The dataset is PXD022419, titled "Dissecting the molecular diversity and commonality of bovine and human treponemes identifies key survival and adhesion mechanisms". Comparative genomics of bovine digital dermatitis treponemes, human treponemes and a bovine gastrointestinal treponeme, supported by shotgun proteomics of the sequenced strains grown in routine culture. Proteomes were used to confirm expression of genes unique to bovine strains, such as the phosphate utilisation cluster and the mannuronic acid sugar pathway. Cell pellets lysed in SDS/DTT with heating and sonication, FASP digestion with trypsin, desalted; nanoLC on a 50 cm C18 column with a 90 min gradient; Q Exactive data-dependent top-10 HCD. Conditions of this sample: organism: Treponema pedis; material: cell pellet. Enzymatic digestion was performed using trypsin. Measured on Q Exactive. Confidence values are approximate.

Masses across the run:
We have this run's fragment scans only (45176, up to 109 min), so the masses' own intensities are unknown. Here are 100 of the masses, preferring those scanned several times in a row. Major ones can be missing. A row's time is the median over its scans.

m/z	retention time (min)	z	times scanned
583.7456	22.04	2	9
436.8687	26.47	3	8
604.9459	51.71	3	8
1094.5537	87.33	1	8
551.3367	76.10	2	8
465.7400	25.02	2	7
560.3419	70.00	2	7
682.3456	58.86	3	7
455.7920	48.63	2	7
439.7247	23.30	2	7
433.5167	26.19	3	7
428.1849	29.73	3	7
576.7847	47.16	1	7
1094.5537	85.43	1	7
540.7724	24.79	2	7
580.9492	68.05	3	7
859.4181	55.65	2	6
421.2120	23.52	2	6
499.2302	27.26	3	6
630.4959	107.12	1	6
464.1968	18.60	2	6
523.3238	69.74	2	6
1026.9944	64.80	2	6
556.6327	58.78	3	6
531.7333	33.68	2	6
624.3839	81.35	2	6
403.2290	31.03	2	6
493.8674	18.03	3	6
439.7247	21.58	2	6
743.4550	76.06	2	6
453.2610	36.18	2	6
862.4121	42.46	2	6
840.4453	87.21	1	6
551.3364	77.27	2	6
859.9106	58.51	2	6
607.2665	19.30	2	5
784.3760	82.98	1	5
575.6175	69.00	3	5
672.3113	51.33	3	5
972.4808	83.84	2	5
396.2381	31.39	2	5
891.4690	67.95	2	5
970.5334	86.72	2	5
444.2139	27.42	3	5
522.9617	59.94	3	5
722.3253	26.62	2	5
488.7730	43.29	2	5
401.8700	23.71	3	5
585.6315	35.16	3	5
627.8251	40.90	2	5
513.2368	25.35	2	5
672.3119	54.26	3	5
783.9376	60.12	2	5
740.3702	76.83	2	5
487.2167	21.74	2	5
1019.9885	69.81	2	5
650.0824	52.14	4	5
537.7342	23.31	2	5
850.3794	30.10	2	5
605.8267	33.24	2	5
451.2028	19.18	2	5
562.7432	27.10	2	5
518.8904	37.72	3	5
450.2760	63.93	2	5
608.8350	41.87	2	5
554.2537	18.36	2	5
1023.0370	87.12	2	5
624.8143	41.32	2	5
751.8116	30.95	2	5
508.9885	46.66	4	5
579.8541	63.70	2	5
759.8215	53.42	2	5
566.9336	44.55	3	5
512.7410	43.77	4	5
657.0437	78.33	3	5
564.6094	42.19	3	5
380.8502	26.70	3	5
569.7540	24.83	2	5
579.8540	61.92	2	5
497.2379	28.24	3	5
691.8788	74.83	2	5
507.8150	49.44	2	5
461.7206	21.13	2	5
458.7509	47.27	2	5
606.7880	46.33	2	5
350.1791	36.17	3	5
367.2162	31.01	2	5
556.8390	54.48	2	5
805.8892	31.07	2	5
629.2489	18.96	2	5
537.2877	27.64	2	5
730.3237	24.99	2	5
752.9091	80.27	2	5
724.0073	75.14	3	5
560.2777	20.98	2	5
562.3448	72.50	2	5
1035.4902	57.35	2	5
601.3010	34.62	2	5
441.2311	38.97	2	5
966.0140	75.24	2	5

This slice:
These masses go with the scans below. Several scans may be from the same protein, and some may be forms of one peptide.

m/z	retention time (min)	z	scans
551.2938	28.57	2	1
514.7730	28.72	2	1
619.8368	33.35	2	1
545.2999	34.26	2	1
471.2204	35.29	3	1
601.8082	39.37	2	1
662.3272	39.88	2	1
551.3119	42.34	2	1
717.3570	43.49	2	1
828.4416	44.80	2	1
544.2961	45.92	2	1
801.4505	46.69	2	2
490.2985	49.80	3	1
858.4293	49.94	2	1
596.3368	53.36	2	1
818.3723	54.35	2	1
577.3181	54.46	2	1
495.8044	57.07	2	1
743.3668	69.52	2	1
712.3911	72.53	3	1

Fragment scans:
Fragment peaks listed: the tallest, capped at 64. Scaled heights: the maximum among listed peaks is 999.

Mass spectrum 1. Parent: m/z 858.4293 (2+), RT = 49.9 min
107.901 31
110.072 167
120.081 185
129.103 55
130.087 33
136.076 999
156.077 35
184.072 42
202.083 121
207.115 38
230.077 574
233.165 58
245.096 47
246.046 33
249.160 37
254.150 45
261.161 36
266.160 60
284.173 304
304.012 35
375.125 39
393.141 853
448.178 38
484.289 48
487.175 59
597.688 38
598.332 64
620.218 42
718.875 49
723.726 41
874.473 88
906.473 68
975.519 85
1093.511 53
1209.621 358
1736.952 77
Assigned peaks:
- H immonium, 110.072
- F immonium, 120.081
- y1-H2O+, 129.103
- y1-NH3+, 130.087
- Y immonium, 136.076
- a2+, 202.083
- b2+, 230.077
- y2-H2O+, 266.160
- y2+, 284.173
- b3-H2O+, 375.125
- b3+, 393.141
- y4+, 484.289
- y5+, 598.332
- y7+, 874.473
- y8+, 975.519
- y10+, 1209.621
Proposed sequence: NDYISFTLYNTVHK picked at isotope +1, probability 99%
Source protein: Uncharacterized protein (TPE_2740, S5ZR98, Treponema pedis)

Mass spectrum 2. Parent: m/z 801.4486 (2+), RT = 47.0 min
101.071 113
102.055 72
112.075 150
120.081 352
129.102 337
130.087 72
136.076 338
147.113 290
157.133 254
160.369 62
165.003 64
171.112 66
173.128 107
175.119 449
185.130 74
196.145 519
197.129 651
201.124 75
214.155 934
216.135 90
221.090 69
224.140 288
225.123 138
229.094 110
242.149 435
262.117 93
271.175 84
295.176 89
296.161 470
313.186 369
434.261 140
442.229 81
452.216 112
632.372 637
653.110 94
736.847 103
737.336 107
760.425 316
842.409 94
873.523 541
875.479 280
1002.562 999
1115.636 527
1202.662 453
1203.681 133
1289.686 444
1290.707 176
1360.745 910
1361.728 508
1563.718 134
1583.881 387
Assigned peaks:
- a1+, 101.071
- E immonium, 102.055
- int. SI-CO, 173.128
- y1+, 175.119
- int. SI, 201.124
- a2+, 214.155
- b2-H2O+, 224.140
- b2-NH3+, 225.123
- b2+, 242.149
- y2-NH3+, 271.175
- b3-H2O+, 295.176
- b3-NH3+, 296.161
- b3+, 313.186
- y6+, 632.372
- y7+, 760.425
- y8+, 873.523
- y9+, 1002.562
- y10+, 1115.636
- y11+, 1202.662
- y12+, 1289.686
- y13+, 1360.745
Proposed sequence: QLASSIELQGTSVIR, probability 99%
Source protein: Methyl-accepting chemotaxis protein (TPE_2149, S6A1F2, Treponema pedis)

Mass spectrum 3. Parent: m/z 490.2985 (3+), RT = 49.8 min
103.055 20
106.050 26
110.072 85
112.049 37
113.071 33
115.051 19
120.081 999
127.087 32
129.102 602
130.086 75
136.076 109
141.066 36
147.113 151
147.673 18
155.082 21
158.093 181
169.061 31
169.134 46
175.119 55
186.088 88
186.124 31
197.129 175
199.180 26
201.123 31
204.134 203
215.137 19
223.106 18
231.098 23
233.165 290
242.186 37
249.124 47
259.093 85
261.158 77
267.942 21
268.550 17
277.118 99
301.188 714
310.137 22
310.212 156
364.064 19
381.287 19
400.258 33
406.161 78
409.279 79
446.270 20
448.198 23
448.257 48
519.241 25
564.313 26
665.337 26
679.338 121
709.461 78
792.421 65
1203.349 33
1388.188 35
Assigned peaks:
- F immonium, 120.081
- int. PG-CO, 127.087
- y1-H2O+, 129.102
- y1-NH3+, 130.086
- y1+, 147.113
- int. PG, 155.082
- int. PV-CO, 169.134
- y2-H2O+, 186.124
- int. PV, 197.129
- y2+, 204.134
- int. EE-CO, 231.098
- a2+, 233.165
- int. LK, 242.186
- int. FE-CO, 249.124
- int. EE, 259.093
- b2+, 261.158
- int. FE, 277.118
- y3+, 301.188
- int. PVI, 310.212
- y4+, 400.258
- int. FEE, 406.161
- int. PVIV, 409.279
- b4+, 519.241
- y7+, 709.461
Proposed sequence: LFEELKPVIVPGK, probability 95%
Source protein: Methionine aminopeptidase (map, S6A242, Treponema pedis)

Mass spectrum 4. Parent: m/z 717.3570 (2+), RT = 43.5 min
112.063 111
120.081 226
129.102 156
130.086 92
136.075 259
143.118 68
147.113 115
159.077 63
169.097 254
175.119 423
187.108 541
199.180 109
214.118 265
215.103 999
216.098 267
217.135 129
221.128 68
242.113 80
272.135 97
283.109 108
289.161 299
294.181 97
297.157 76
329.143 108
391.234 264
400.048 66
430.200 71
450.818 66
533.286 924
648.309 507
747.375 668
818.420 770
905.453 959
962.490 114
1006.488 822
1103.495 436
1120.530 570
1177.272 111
Assigned peaks:
- int. SA, 159.077
- y1+, 175.119
- a2+, 187.108
- int. VN, 214.118
- b2+, 215.103
- int. NT, 216.098
- y2-NH3+, 272.135
- y2+, 289.161
- int. DVN, 329.143
- y4+, 533.286
- y5+, 648.309
- y6+, 747.375
- y7+, 818.420
- y8+, 905.453
- y9+, 1006.488
- y10-NH3+, 1103.495
- y10+, 1120.530
Proposed sequence: VDVNTSAVDMINR, probability 99%
Source protein: Uncharacterized protein (TPE_2740, S5ZR98, Treponema pedis)

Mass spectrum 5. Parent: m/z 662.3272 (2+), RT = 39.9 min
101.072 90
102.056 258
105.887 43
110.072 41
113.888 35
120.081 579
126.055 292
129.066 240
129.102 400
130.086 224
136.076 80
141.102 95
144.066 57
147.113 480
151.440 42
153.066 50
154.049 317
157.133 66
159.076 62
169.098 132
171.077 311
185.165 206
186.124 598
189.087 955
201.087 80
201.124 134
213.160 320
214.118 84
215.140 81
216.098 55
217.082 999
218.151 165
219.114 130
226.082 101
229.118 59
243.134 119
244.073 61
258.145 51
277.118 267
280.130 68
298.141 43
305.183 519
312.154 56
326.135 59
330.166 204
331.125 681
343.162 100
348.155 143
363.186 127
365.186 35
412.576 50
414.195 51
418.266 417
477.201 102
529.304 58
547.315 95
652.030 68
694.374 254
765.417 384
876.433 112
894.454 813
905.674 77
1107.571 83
Assigned peaks:
- E immonium, 102.056
- F immonium, 120.081
- y1-H2O+, 129.102
- y1-NH3+, 130.086
- y1+, 147.113
- int. SA, 159.076
- int. NV-CO, 186.124
- a2+, 189.087
- int. EA, 201.087
- y2-NH3+, 201.124
- int. NV, 214.118
- int. EL-CO, 215.140
- b2+, 217.082
- y2+, 218.151
- int. AF, 219.114
- int. VE, 229.118
- int. EL, 243.134
- int. FE, 277.118
- y3+, 305.183
- int. ELS-H2O, 312.154
- int. ELS, 330.166
- b3+, 331.125
- int. ENV, 343.162
- int. EAF, 348.155
- y4+, 418.266
- int. EAFE, 477.201
- y5-H2O+, 529.304
- y5+, 547.315
- y6+, 694.374
- y7+, 765.417
- y8+, 894.454
- y10+, 1107.571
Proposed sequence: SENVEAFELSAK, probability 99%
Source protein: Protein GrpE (grpE, S5ZVZ4, Treponema pedis)

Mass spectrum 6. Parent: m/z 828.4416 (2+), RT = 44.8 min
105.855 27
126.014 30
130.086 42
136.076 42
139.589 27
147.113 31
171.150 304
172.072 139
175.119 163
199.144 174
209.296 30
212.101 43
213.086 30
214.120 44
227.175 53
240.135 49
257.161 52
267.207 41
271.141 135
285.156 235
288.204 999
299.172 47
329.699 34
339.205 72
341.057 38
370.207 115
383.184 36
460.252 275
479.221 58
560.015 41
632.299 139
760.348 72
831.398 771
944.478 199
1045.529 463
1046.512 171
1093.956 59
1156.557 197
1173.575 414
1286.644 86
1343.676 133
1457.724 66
Assigned peaks:
- a2+, 171.150
- int. NG, 172.072
- y1+, 175.119
- b2+, 199.144
- int. VN, 214.120
- int. VNG, 271.141
- int. NGL, 285.156
- y2+, 288.204
- int. GLQ, 299.172
- b4+, 370.207
- y4+, 460.252
- y6+, 632.299
- y7+, 760.348
- y8+, 831.398
- y9+, 944.478
- y10+, 1045.529
- y11-NH3+, 1156.557
- y11+, 1173.575
- y13+, 1343.676
- y14+, 1457.724
Proposed sequence: VVNGLQTIAQGDGDLR, probability 99%
Source protein: Methyl-accepting chemotaxis protein (TPE_2149, S6A1F2, Treponema pedis)

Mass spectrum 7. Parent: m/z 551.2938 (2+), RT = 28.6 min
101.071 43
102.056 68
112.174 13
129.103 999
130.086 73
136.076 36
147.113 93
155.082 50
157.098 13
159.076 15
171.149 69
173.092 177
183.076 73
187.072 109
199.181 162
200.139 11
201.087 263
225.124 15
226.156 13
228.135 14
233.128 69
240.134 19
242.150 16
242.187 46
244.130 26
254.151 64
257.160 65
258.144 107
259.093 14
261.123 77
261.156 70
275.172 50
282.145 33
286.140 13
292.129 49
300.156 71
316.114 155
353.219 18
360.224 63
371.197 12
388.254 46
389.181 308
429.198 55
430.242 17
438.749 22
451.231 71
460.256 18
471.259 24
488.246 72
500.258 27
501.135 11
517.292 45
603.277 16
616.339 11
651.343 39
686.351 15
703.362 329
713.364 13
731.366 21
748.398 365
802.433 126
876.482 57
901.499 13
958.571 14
Assigned peaks:
- Q immonium, 101.071
- a1+, 102.056
- y1-H2O+, 129.103
- y1-NH3+, 130.086
- y1+, 147.113
- a2+, 173.092
- b2-H2O+, 183.076
- b2+, 201.087
- y2-H2O+, 257.160
- y2-NH3+, 258.144
- y2+, 275.172
- b3-H2O+, 282.145
- int. VGE, 286.140
- b3+, 300.156
- int. GEE, 316.114
- y3+, 388.254
- int. GEEL, 429.198
- y6+, 703.362
- y7+, 802.433
- y8+, 901.499
Proposed sequence: EAVVGEELQK, probability 99%
Source protein: Protein GrpE (grpE, S5ZVZ4, Treponema pedis)

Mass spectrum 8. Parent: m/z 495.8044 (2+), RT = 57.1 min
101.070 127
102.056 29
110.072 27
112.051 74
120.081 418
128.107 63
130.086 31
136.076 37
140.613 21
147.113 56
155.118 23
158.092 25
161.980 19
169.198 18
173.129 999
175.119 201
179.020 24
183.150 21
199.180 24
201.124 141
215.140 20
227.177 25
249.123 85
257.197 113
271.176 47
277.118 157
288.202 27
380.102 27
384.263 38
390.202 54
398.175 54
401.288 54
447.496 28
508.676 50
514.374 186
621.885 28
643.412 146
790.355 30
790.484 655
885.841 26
Assigned peaks:
- E immonium, 102.056
- F immonium, 120.081
- y1-NH3+, 158.092
- a2+, 173.129
- y1+, 175.119
- int. II-CO, 199.180
- b2+, 201.124
- int. II, 227.177
- int. FE-CO, 249.123
- y2-NH3+, 271.176
- int. FE, 277.118
- y2+, 288.202
- y3-NH3+, 384.263
- int. FEI, 390.202
- y3+, 401.288
- y4+, 514.374
- y5+, 643.412
- y6+, 790.484
Proposed sequence: TVFEIILR, probability 70%; alternatively SIFEIILR, probability 25%
Source protein: TetR family transcriptional regulator (TPE_2752, S6A9A3, Treponema pedis), if the peptide is right

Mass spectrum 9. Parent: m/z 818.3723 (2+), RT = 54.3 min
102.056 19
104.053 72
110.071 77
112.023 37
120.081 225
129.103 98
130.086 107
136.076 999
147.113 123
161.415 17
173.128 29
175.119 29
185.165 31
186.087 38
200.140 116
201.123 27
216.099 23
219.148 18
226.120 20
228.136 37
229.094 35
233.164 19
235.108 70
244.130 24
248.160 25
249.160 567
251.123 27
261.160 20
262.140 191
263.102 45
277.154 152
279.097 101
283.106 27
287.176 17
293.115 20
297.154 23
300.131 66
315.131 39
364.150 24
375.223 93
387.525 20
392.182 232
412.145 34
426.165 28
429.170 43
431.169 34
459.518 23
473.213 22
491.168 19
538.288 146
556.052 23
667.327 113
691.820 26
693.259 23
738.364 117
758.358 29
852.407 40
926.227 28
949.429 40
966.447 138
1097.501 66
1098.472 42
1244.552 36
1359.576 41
Assigned peaks:
- E immonium, 102.056
- M immonium, 104.053
- F immonium, 120.081
- y1-H2O+, 129.103
- y1-NH3+, 130.086
- Y immonium, 136.076
- y1+, 147.113
- int. NA, 186.087
- int. NN, 229.094
- int. DF-CO, 235.108
- y2-H2O+, 244.130
- a2+, 249.160
- y2+, 262.140
- int. DF, 263.102
- b2+, 277.154
- int. YD, 279.097
- int. EY, 293.115
- int. NNA, 300.131
- int. NAE, 315.131
- int. AEY, 364.150
- y3+, 375.223
- b3+, 392.182
- int. YDF, 426.165
- int. NNAE, 429.170
- int. MNNA, 431.169
- y4+, 538.288
- y5+, 667.327
- y6+, 738.364
- y7+, 852.407
- y8-NH3+, 949.429
- y8+, 966.447
- y9+, 1097.501
- b9+, 1098.472
- y10+, 1244.552
- y11+, 1359.576
Proposed sequence: LYDFMNNAEYIDK, probability 99%
Source protein: Uncharacterized protein (TPE_2740, S5ZR98, Treponema pedis)

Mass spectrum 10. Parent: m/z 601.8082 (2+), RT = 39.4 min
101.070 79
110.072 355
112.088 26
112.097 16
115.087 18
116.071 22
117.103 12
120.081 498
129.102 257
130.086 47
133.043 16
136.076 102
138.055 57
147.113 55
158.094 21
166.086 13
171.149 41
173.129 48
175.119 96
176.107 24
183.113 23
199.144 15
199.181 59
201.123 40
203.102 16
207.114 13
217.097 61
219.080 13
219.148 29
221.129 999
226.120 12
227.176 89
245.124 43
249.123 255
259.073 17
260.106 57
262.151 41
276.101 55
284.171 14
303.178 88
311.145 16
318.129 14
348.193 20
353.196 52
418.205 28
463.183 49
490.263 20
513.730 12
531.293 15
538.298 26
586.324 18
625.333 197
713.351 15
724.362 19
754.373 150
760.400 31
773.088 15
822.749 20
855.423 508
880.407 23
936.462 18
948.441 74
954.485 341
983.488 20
Assigned peaks:
- R-NH3 immonium, 112.088
- F immonium, 120.081
- Y immonium, 136.076
- y1-NH3+, 158.094
- int. VT-CO, 173.129
- y1+, 175.119
- int. VT-H2O, 183.113
- int. VT, 201.123
- a2+, 221.129
- y2-NH3+, 245.124
- b2+, 249.123
- y2+, 262.151
- int. TES, 318.129
- b3+, 348.193
- y4+, 538.298
- y5+, 625.333
- y6+, 754.373
- y7+, 855.423
- y8+, 954.485
Proposed sequence: TFVTESYISR, probability 99%
Source protein: Methyl-accepting chemotaxis protein (TPE_2149, S6A1F2, Treponema pedis)

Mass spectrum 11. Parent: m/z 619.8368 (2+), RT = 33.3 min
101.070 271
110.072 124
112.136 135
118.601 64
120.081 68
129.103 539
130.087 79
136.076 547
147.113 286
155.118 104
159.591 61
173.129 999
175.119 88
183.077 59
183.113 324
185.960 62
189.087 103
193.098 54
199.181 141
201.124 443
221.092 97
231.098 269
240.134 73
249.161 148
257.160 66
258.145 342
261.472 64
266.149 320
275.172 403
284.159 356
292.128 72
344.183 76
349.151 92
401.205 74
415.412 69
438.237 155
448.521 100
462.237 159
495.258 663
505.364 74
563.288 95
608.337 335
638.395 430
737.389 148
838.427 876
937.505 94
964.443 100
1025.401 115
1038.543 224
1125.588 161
Assigned peaks:
- Q immonium, 101.070
- y1-H2O+, 129.103
- y1-NH3+, 130.087
- Y immonium, 136.076
- y1+, 147.113
- a2+, 173.129
- b2-H2O+, 183.113
- int. ST, 189.087
- int. GY-CO, 193.098
- b2+, 201.124
- int. GY, 221.092
- int. TE, 231.098
- y2-H2O+, 257.160
- y2-NH3+, 258.145
- y2+, 275.172
- b3-H2O+, 284.159
- int. YQ, 292.128
- int. TEI, 344.183
- int. GYQ, 349.151
- int. TEIG, 401.205
- y3+, 438.237
- int. IGYQ, 462.237
- y4+, 495.258
- y10++, 563.288
- y5+, 608.337
- y6+, 737.389
- y7+, 838.427
- y8+, 937.505
- y9+, 1038.543
- y10+, 1125.588
Proposed sequence: ISTVTEIGYQK, probability 99%
Source protein: Tetracycline resistance leader peptide (TPE_0402, S5ZY27, Treponema pedis)

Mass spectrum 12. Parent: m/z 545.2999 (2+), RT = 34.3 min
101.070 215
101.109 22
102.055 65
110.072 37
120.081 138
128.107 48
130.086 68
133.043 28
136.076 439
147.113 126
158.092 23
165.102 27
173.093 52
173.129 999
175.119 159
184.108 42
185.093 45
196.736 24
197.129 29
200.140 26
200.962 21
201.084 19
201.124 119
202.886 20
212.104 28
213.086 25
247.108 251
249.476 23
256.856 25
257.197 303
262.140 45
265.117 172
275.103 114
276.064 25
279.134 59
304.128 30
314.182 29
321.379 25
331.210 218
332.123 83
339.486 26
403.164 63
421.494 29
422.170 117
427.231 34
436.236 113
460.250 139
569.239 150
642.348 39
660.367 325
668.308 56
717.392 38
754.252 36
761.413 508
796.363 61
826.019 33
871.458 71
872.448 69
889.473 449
Assigned peaks:
- Q immonium, 101.070
- E immonium, 102.055
- y1-NH3+, 158.092
- a2+, 173.129
- y1+, 175.119
- b2+, 201.124
- y3-NH3+, 314.182
- y3+, 331.210
- y8-H2O++, 436.236
- y4+, 460.250
- y6-H2O+, 642.348
- y6+, 660.367
- y7+, 761.413
- y8-H2O+, 871.458
- y8-NH3+, 872.448
- y8+, 889.473
Proposed sequence: SIQTSLEGVR, probability 99%
Source protein: Uncharacterized protein (TPE_0304, S5ZRX2, Treponema pedis)

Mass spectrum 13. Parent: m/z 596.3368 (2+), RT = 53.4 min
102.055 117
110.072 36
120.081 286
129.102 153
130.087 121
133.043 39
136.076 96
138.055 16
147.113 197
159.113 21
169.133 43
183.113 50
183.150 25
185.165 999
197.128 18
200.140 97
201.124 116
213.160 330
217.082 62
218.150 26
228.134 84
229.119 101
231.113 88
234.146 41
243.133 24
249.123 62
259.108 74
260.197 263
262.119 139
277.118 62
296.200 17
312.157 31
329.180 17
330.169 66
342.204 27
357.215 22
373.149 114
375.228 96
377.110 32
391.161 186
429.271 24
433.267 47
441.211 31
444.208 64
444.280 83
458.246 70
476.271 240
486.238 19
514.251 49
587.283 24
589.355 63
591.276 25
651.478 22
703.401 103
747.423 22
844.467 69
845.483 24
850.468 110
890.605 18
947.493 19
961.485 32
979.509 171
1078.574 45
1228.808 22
Assigned peaks:
- E immonium, 102.055
- F immonium, 120.081
- y1-H2O+, 129.102
- y1-NH3+, 130.087
- y1+, 147.113
- a2+, 185.165
- int. NI-CO, 200.140
- int. VE-CO, 201.124
- b2+, 213.160
- int. TD, 217.082
- int. NI, 228.134
- int. VE, 229.119
- int. EF-CO, 249.123
- int. EF-H2O, 259.108
- y2+, 260.197
- int. FN, 262.119
- int. EF, 277.118
- int. ITD-H2O, 312.157
- int. NIT, 329.180
- int. ITD, 330.169
- b3+, 342.204
- y3-H2O+, 357.215
- int. EFN-H2O, 373.149
- y3+, 375.228
- int. EFN, 391.161
- int. NITD, 444.208
- y4+, 476.271
- y5+, 589.355
- y6+, 703.401
- y7+, 850.468
- y8+, 979.509
- y9+, 1078.574
Proposed sequence: IVEFNITDLK, probability 99%
Source protein: Methyl-accepting chemotaxis protein (TPE_2149, S6A1F2, Treponema pedis)

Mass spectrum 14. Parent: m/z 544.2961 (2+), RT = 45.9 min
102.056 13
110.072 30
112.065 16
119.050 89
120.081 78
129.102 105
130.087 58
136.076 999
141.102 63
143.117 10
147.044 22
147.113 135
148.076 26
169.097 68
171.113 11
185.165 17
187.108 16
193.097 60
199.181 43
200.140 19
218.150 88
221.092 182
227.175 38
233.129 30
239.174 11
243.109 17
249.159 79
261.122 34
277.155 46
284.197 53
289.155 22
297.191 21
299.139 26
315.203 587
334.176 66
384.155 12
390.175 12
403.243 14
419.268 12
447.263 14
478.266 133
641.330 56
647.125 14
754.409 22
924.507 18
Assigned peaks:
- y1-H2O+, 129.102
- y1-NH3+, 130.087
- Y immonium, 136.076
- int. PA-CO, 141.102
- int. GL-CO, 143.117
- y1+, 147.113
- int. PA, 169.097
- int. GL, 171.113
- a2+, 193.097
- int. LL-CO, 199.181
- y2-H2O+, 200.140
- y2+, 218.150
- b2+, 221.092
- int. LL, 227.175
- int. YP-CO, 233.129
- int. LY-CO, 249.159
- int. YP, 261.122
- int. LY, 277.155
- int. GLL, 284.197
- y3-H2O+, 297.191
- y3+, 315.203
- b3+, 334.176
- a4+, 419.268
- b4+, 447.263
- y4+, 478.266
- y5+, 641.330
- y6+, 754.409
Proposed sequence: YGLLYYPAK, probability 99%
Source protein: Protein GrpE (grpE, S5ZVZ4, Treponema pedis)

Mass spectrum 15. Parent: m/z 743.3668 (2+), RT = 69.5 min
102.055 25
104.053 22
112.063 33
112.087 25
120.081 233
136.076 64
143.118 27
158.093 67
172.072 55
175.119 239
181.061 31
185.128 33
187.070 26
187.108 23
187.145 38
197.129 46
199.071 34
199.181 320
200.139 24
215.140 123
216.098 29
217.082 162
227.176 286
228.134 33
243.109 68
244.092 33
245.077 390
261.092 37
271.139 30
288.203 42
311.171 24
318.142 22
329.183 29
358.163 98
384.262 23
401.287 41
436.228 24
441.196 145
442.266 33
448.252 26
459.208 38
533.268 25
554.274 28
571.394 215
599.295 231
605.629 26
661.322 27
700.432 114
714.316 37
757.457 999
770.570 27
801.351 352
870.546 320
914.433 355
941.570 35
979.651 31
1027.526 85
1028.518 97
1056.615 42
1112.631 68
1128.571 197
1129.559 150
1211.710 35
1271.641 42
Assigned peaks:
- E immonium, 102.055
- R-NH3 immonium, 112.087
- F immonium, 120.081
- Y immonium, 136.076
- y1-NH3+, 158.093
- y1+, 175.119
- int. IT-CO, 187.145
- int. IT-H2O, 197.129
- int. IT, 215.140
- a2+, 217.082
- b2+, 245.077
- b3+, 358.163
- y3+, 436.228
- b4-H2O+, 441.196
- b4+, 459.208
- b5-H2O+, 554.274
- y4+, 599.295
- y5+, 714.316
- y6+, 801.351
- y7+, 914.433
- y8+, 1027.526
- y9+, 1128.571
Proposed sequence: DEITLLSDYFNR, probability 99%
Source protein: Methyl-accepting chemotaxis protein (TPE_2149, S6A1F2, Treponema pedis)
Likely co-fragmented peptide: ILLNTQTFSVGNALGEGIIIR [z=3] - b2+ 227.176, y2+ 288.203, y3+ 401.287, y5+ 571.394, y6+ 700.432, y7+ 757.457, y8+ 870.546, y12+ 1211.710

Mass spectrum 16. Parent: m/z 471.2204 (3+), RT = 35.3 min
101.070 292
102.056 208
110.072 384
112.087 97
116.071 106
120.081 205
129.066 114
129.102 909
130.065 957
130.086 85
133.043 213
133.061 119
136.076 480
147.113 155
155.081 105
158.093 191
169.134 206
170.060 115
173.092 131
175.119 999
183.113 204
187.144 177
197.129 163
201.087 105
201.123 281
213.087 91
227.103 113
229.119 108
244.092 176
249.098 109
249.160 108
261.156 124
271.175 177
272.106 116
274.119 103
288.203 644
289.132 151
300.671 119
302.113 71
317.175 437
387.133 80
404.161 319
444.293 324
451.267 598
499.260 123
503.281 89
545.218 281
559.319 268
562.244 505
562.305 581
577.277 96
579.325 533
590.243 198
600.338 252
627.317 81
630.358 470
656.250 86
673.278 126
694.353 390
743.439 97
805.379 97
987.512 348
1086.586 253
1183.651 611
Assigned peaks:
- Q immonium, 101.070
- R-NH3 immonium, 112.087
- a1+, 133.043
- Y immonium, 136.076
- y1-NH3+, 158.093
- y1+, 175.119
- y2-NH3+, 271.175
- b2-NH3+, 272.106
- y2+, 288.203
- b2+, 289.132
- b3-NH3+, 387.133
- b3+, 404.161
- y3+, 451.267
- a4+, 562.244
- y4+, 579.325
- b4+, 590.243
- y5+, 694.353
- y6-NH3+, 805.379
Proposed sequence: C[Carbamidomethyl]KDWQDQYLR, probability 98%
Source protein: Protein GrpE (grpE, S5ZVZ4, Treponema pedis)

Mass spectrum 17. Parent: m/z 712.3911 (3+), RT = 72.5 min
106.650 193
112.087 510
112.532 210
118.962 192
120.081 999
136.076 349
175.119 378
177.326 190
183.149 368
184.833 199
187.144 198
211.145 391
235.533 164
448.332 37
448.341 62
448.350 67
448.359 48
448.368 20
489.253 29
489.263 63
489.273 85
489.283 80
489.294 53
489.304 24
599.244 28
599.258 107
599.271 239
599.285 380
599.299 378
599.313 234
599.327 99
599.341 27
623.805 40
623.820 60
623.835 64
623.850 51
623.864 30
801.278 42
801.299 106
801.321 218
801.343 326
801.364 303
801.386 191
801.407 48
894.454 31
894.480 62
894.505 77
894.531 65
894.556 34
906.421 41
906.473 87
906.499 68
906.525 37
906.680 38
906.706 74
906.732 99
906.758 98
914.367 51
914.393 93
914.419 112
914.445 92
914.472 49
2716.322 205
Against scan 15, this peptide measures about 649.43 Da heavier. The peaks in common include scan 15's y1+, y4+, y6+ and y7+. Shifted by that mass: that scan's b2+ to 894.505 (b8+ here).
Assigned peaks:
- R-NH3 immonium, 112.087
- F immonium, 120.081
- Y immonium, 136.076
- y1+, 175.119
- a2+, 183.149
- b2+, 211.145
- y4+, 599.299
- y6+, 801.343
- b8+, 894.505
- y15++, 906.473
- y7+, 914.445
Proposed sequence: LPLIGRDEITLLSDYFNR, probability 90%
Source protein: Methyl-accepting chemotaxis protein (TPE_2149, S6A1F2, Treponema pedis)

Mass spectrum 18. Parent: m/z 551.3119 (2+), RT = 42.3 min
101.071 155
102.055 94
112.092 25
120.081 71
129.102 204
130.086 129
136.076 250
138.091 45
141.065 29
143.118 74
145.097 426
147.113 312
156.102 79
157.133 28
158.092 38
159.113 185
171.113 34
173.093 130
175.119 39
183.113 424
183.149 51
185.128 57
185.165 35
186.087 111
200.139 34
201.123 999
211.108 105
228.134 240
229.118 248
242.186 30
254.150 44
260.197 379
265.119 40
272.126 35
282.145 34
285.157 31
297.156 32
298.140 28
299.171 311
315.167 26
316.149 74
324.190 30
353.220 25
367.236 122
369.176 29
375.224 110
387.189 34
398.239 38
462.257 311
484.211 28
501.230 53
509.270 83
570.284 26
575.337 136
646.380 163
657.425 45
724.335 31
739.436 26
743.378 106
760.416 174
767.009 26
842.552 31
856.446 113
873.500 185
Assigned peaks:
- a1+, 102.055
- y1-H2O+, 129.102
- y1-NH3+, 130.086
- y1+, 147.113
- int. AI-CO, 157.133
- int. NA-CO, 158.092
- int. AI, 185.128
- int. NA, 186.087
- int. LN-CO, 200.139
- a2+, 201.123
- b2-H2O+, 211.108
- int. LN, 228.134
- b2+, 229.118
- y2-H2O+, 242.186
- y2+, 260.197
- int. ISD-H2O, 298.140
- int. LNA, 299.171
- int. ISD, 316.149
- b3-H2O+, 324.190
- y3+, 375.224
- int. AISD, 387.189
- int. VLNA, 398.239
- y4+, 462.257
- b5-H2O+, 509.270
- y5+, 575.337
- y6+, 646.380
- y7+, 760.416
- y8+, 873.500
Proposed sequence: EVLNAISDIK, probability 99%
Source protein: Methyl-accepting chemotaxis protein (TPE_2149, S6A1F2, Treponema pedis)

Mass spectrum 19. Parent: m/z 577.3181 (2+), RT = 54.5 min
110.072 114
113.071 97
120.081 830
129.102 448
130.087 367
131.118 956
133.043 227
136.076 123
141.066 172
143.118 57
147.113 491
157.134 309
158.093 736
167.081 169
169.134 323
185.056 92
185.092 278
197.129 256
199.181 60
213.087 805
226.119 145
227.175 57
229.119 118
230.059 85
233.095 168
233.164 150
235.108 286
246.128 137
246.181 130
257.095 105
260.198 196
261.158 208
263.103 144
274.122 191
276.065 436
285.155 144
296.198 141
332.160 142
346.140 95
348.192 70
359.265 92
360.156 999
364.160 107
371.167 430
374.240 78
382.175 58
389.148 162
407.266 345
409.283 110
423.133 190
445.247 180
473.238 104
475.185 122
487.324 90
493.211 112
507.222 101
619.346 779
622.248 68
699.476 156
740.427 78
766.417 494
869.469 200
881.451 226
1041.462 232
Assigned peaks:
- F immonium, 120.081
- y1-H2O+, 129.102
- y1-NH3+, 130.087
- y1+, 147.113
- a2+, 158.093
- y2+, 246.181
- b3+, 285.155
- y3+, 359.265
- y6+, 740.427
- y7+, 869.469
Proposed sequence: NAVEFSFLVK, probability 99%
Source protein: Uncharacterized protein (TPE_2740, S5ZR98, Treponema pedis)
Likely co-fragmented peptide: LC[Carbamidomethyl]DFPDFIK [z=2] - y2+ 260.198, b2+ 274.122, b3+ 389.148, y3+ 407.266, y5+ 619.346, y6+ 766.417

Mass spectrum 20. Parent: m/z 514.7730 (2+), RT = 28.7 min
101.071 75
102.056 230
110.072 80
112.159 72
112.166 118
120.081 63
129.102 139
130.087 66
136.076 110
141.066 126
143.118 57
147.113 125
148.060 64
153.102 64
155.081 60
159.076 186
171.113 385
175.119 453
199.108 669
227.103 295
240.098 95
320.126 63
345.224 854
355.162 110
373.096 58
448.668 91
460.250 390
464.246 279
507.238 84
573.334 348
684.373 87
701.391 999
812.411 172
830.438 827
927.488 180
Assigned peaks:
- Q immonium, 101.071
- E immonium, 102.056
- a2+, 171.113
- y1+, 175.119
- b2+, 199.108
- int. PE, 227.103
- y3+, 345.224
- int. PEQ, 355.162
- y4+, 460.250
- y8++, 464.246
- y5+, 573.334
- y6-NH3+, 684.373
- y6+, 701.391
- y7+, 830.438
- y8+, 927.488
Proposed sequence: TPEQIDGIR, probability 99%
Source protein: Methionine aminopeptidase (map, S6A242, Treponema pedis)

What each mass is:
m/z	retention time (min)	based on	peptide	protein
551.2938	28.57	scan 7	EAVVGEELQK	grpE
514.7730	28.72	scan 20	TPEQIDGIR	map
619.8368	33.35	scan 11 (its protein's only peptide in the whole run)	ISTVTEIGYQK	Tetracycline resistance leader peptide (S5ZY27) (rests on one peptide)
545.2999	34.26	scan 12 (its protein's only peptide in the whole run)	SIQTSLEGVR	Uncharacterized protein (S5ZRX2) (rests on one peptide)
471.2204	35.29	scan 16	C[Carbamidomethyl]KDWQDQYLR	grpE
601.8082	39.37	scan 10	TFVTESYISR	Methyl-accepting chemotaxis protein (S6A1F2)
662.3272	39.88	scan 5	SENVEAFELSAK	grpE
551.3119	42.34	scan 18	EVLNAISDIK	Methyl-accepting chemotaxis protein (S6A1F2)
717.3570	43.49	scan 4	VDVNTSAVDMINR	Uncharacterized protein (S5ZR98)
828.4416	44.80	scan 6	VVNGLQTIAQGDGDLR	Methyl-accepting chemotaxis protein (S6A1F2)
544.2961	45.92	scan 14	YGLLYYPAK	grpE
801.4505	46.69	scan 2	QLASSIELQGTSVIR	Methyl-accepting chemotaxis protein (S6A1F2)
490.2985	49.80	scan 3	LFEELKPVIVPGK	map
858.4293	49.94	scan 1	NDYISFTLYNTVHK picked at isotope +1	Uncharacterized protein (S5ZR98)
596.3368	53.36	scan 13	IVEFNITDLK	Methyl-accepting chemotaxis protein (S6A1F2)
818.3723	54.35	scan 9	LYDFMNNAEYIDK	Uncharacterized protein (S5ZR98)
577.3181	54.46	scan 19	NAVEFSFLVK	Uncharacterized protein (S5ZR98)
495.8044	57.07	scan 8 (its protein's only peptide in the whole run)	TVFEIILR (uncertain)	TetR family transcriptional regulator (S6A9A3), if the peptide is right (rests on one peptide)
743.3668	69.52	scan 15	DEITLLSDYFNR	Methyl-accepting chemotaxis protein (S6A1F2)
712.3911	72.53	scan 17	LPLIGRDEITLLSDYFNR	Methyl-accepting chemotaxis protein (S6A1F2)

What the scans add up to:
- Scans 1, 4, 9 and 19: 4 peptides of Uncharacterized protein (TPE_2740, S5ZR98, Treponema pedis). These scans cover residues 59-72, 139-148, 187-199 and 214-226 of its 226 residues.
- Scans 2, 6, 10, 13, 15, 17 and 18: 7 peptides of Methyl-accepting chemotaxis protein (TPE_2149, S6A1F2, Treponema pedis). These scans cover residues 63-72, 99-108, 281-296, 299-316, 390-404 and 572-581 of its 659 residues.
- Scans 3 and 20: 2 peptides of Methionine aminopeptidase (map, S6A242, Treponema pedis). These scans cover residues 6-14 and 23-35 of its 248 residues.
- Scans 5, 7, 14 and 16: 4 peptides of Protein GrpE (grpE, S5ZVZ4, Treponema pedis). These scans cover residues 68-79, 87-96, 179-187 and 209-218 of its 257 residues.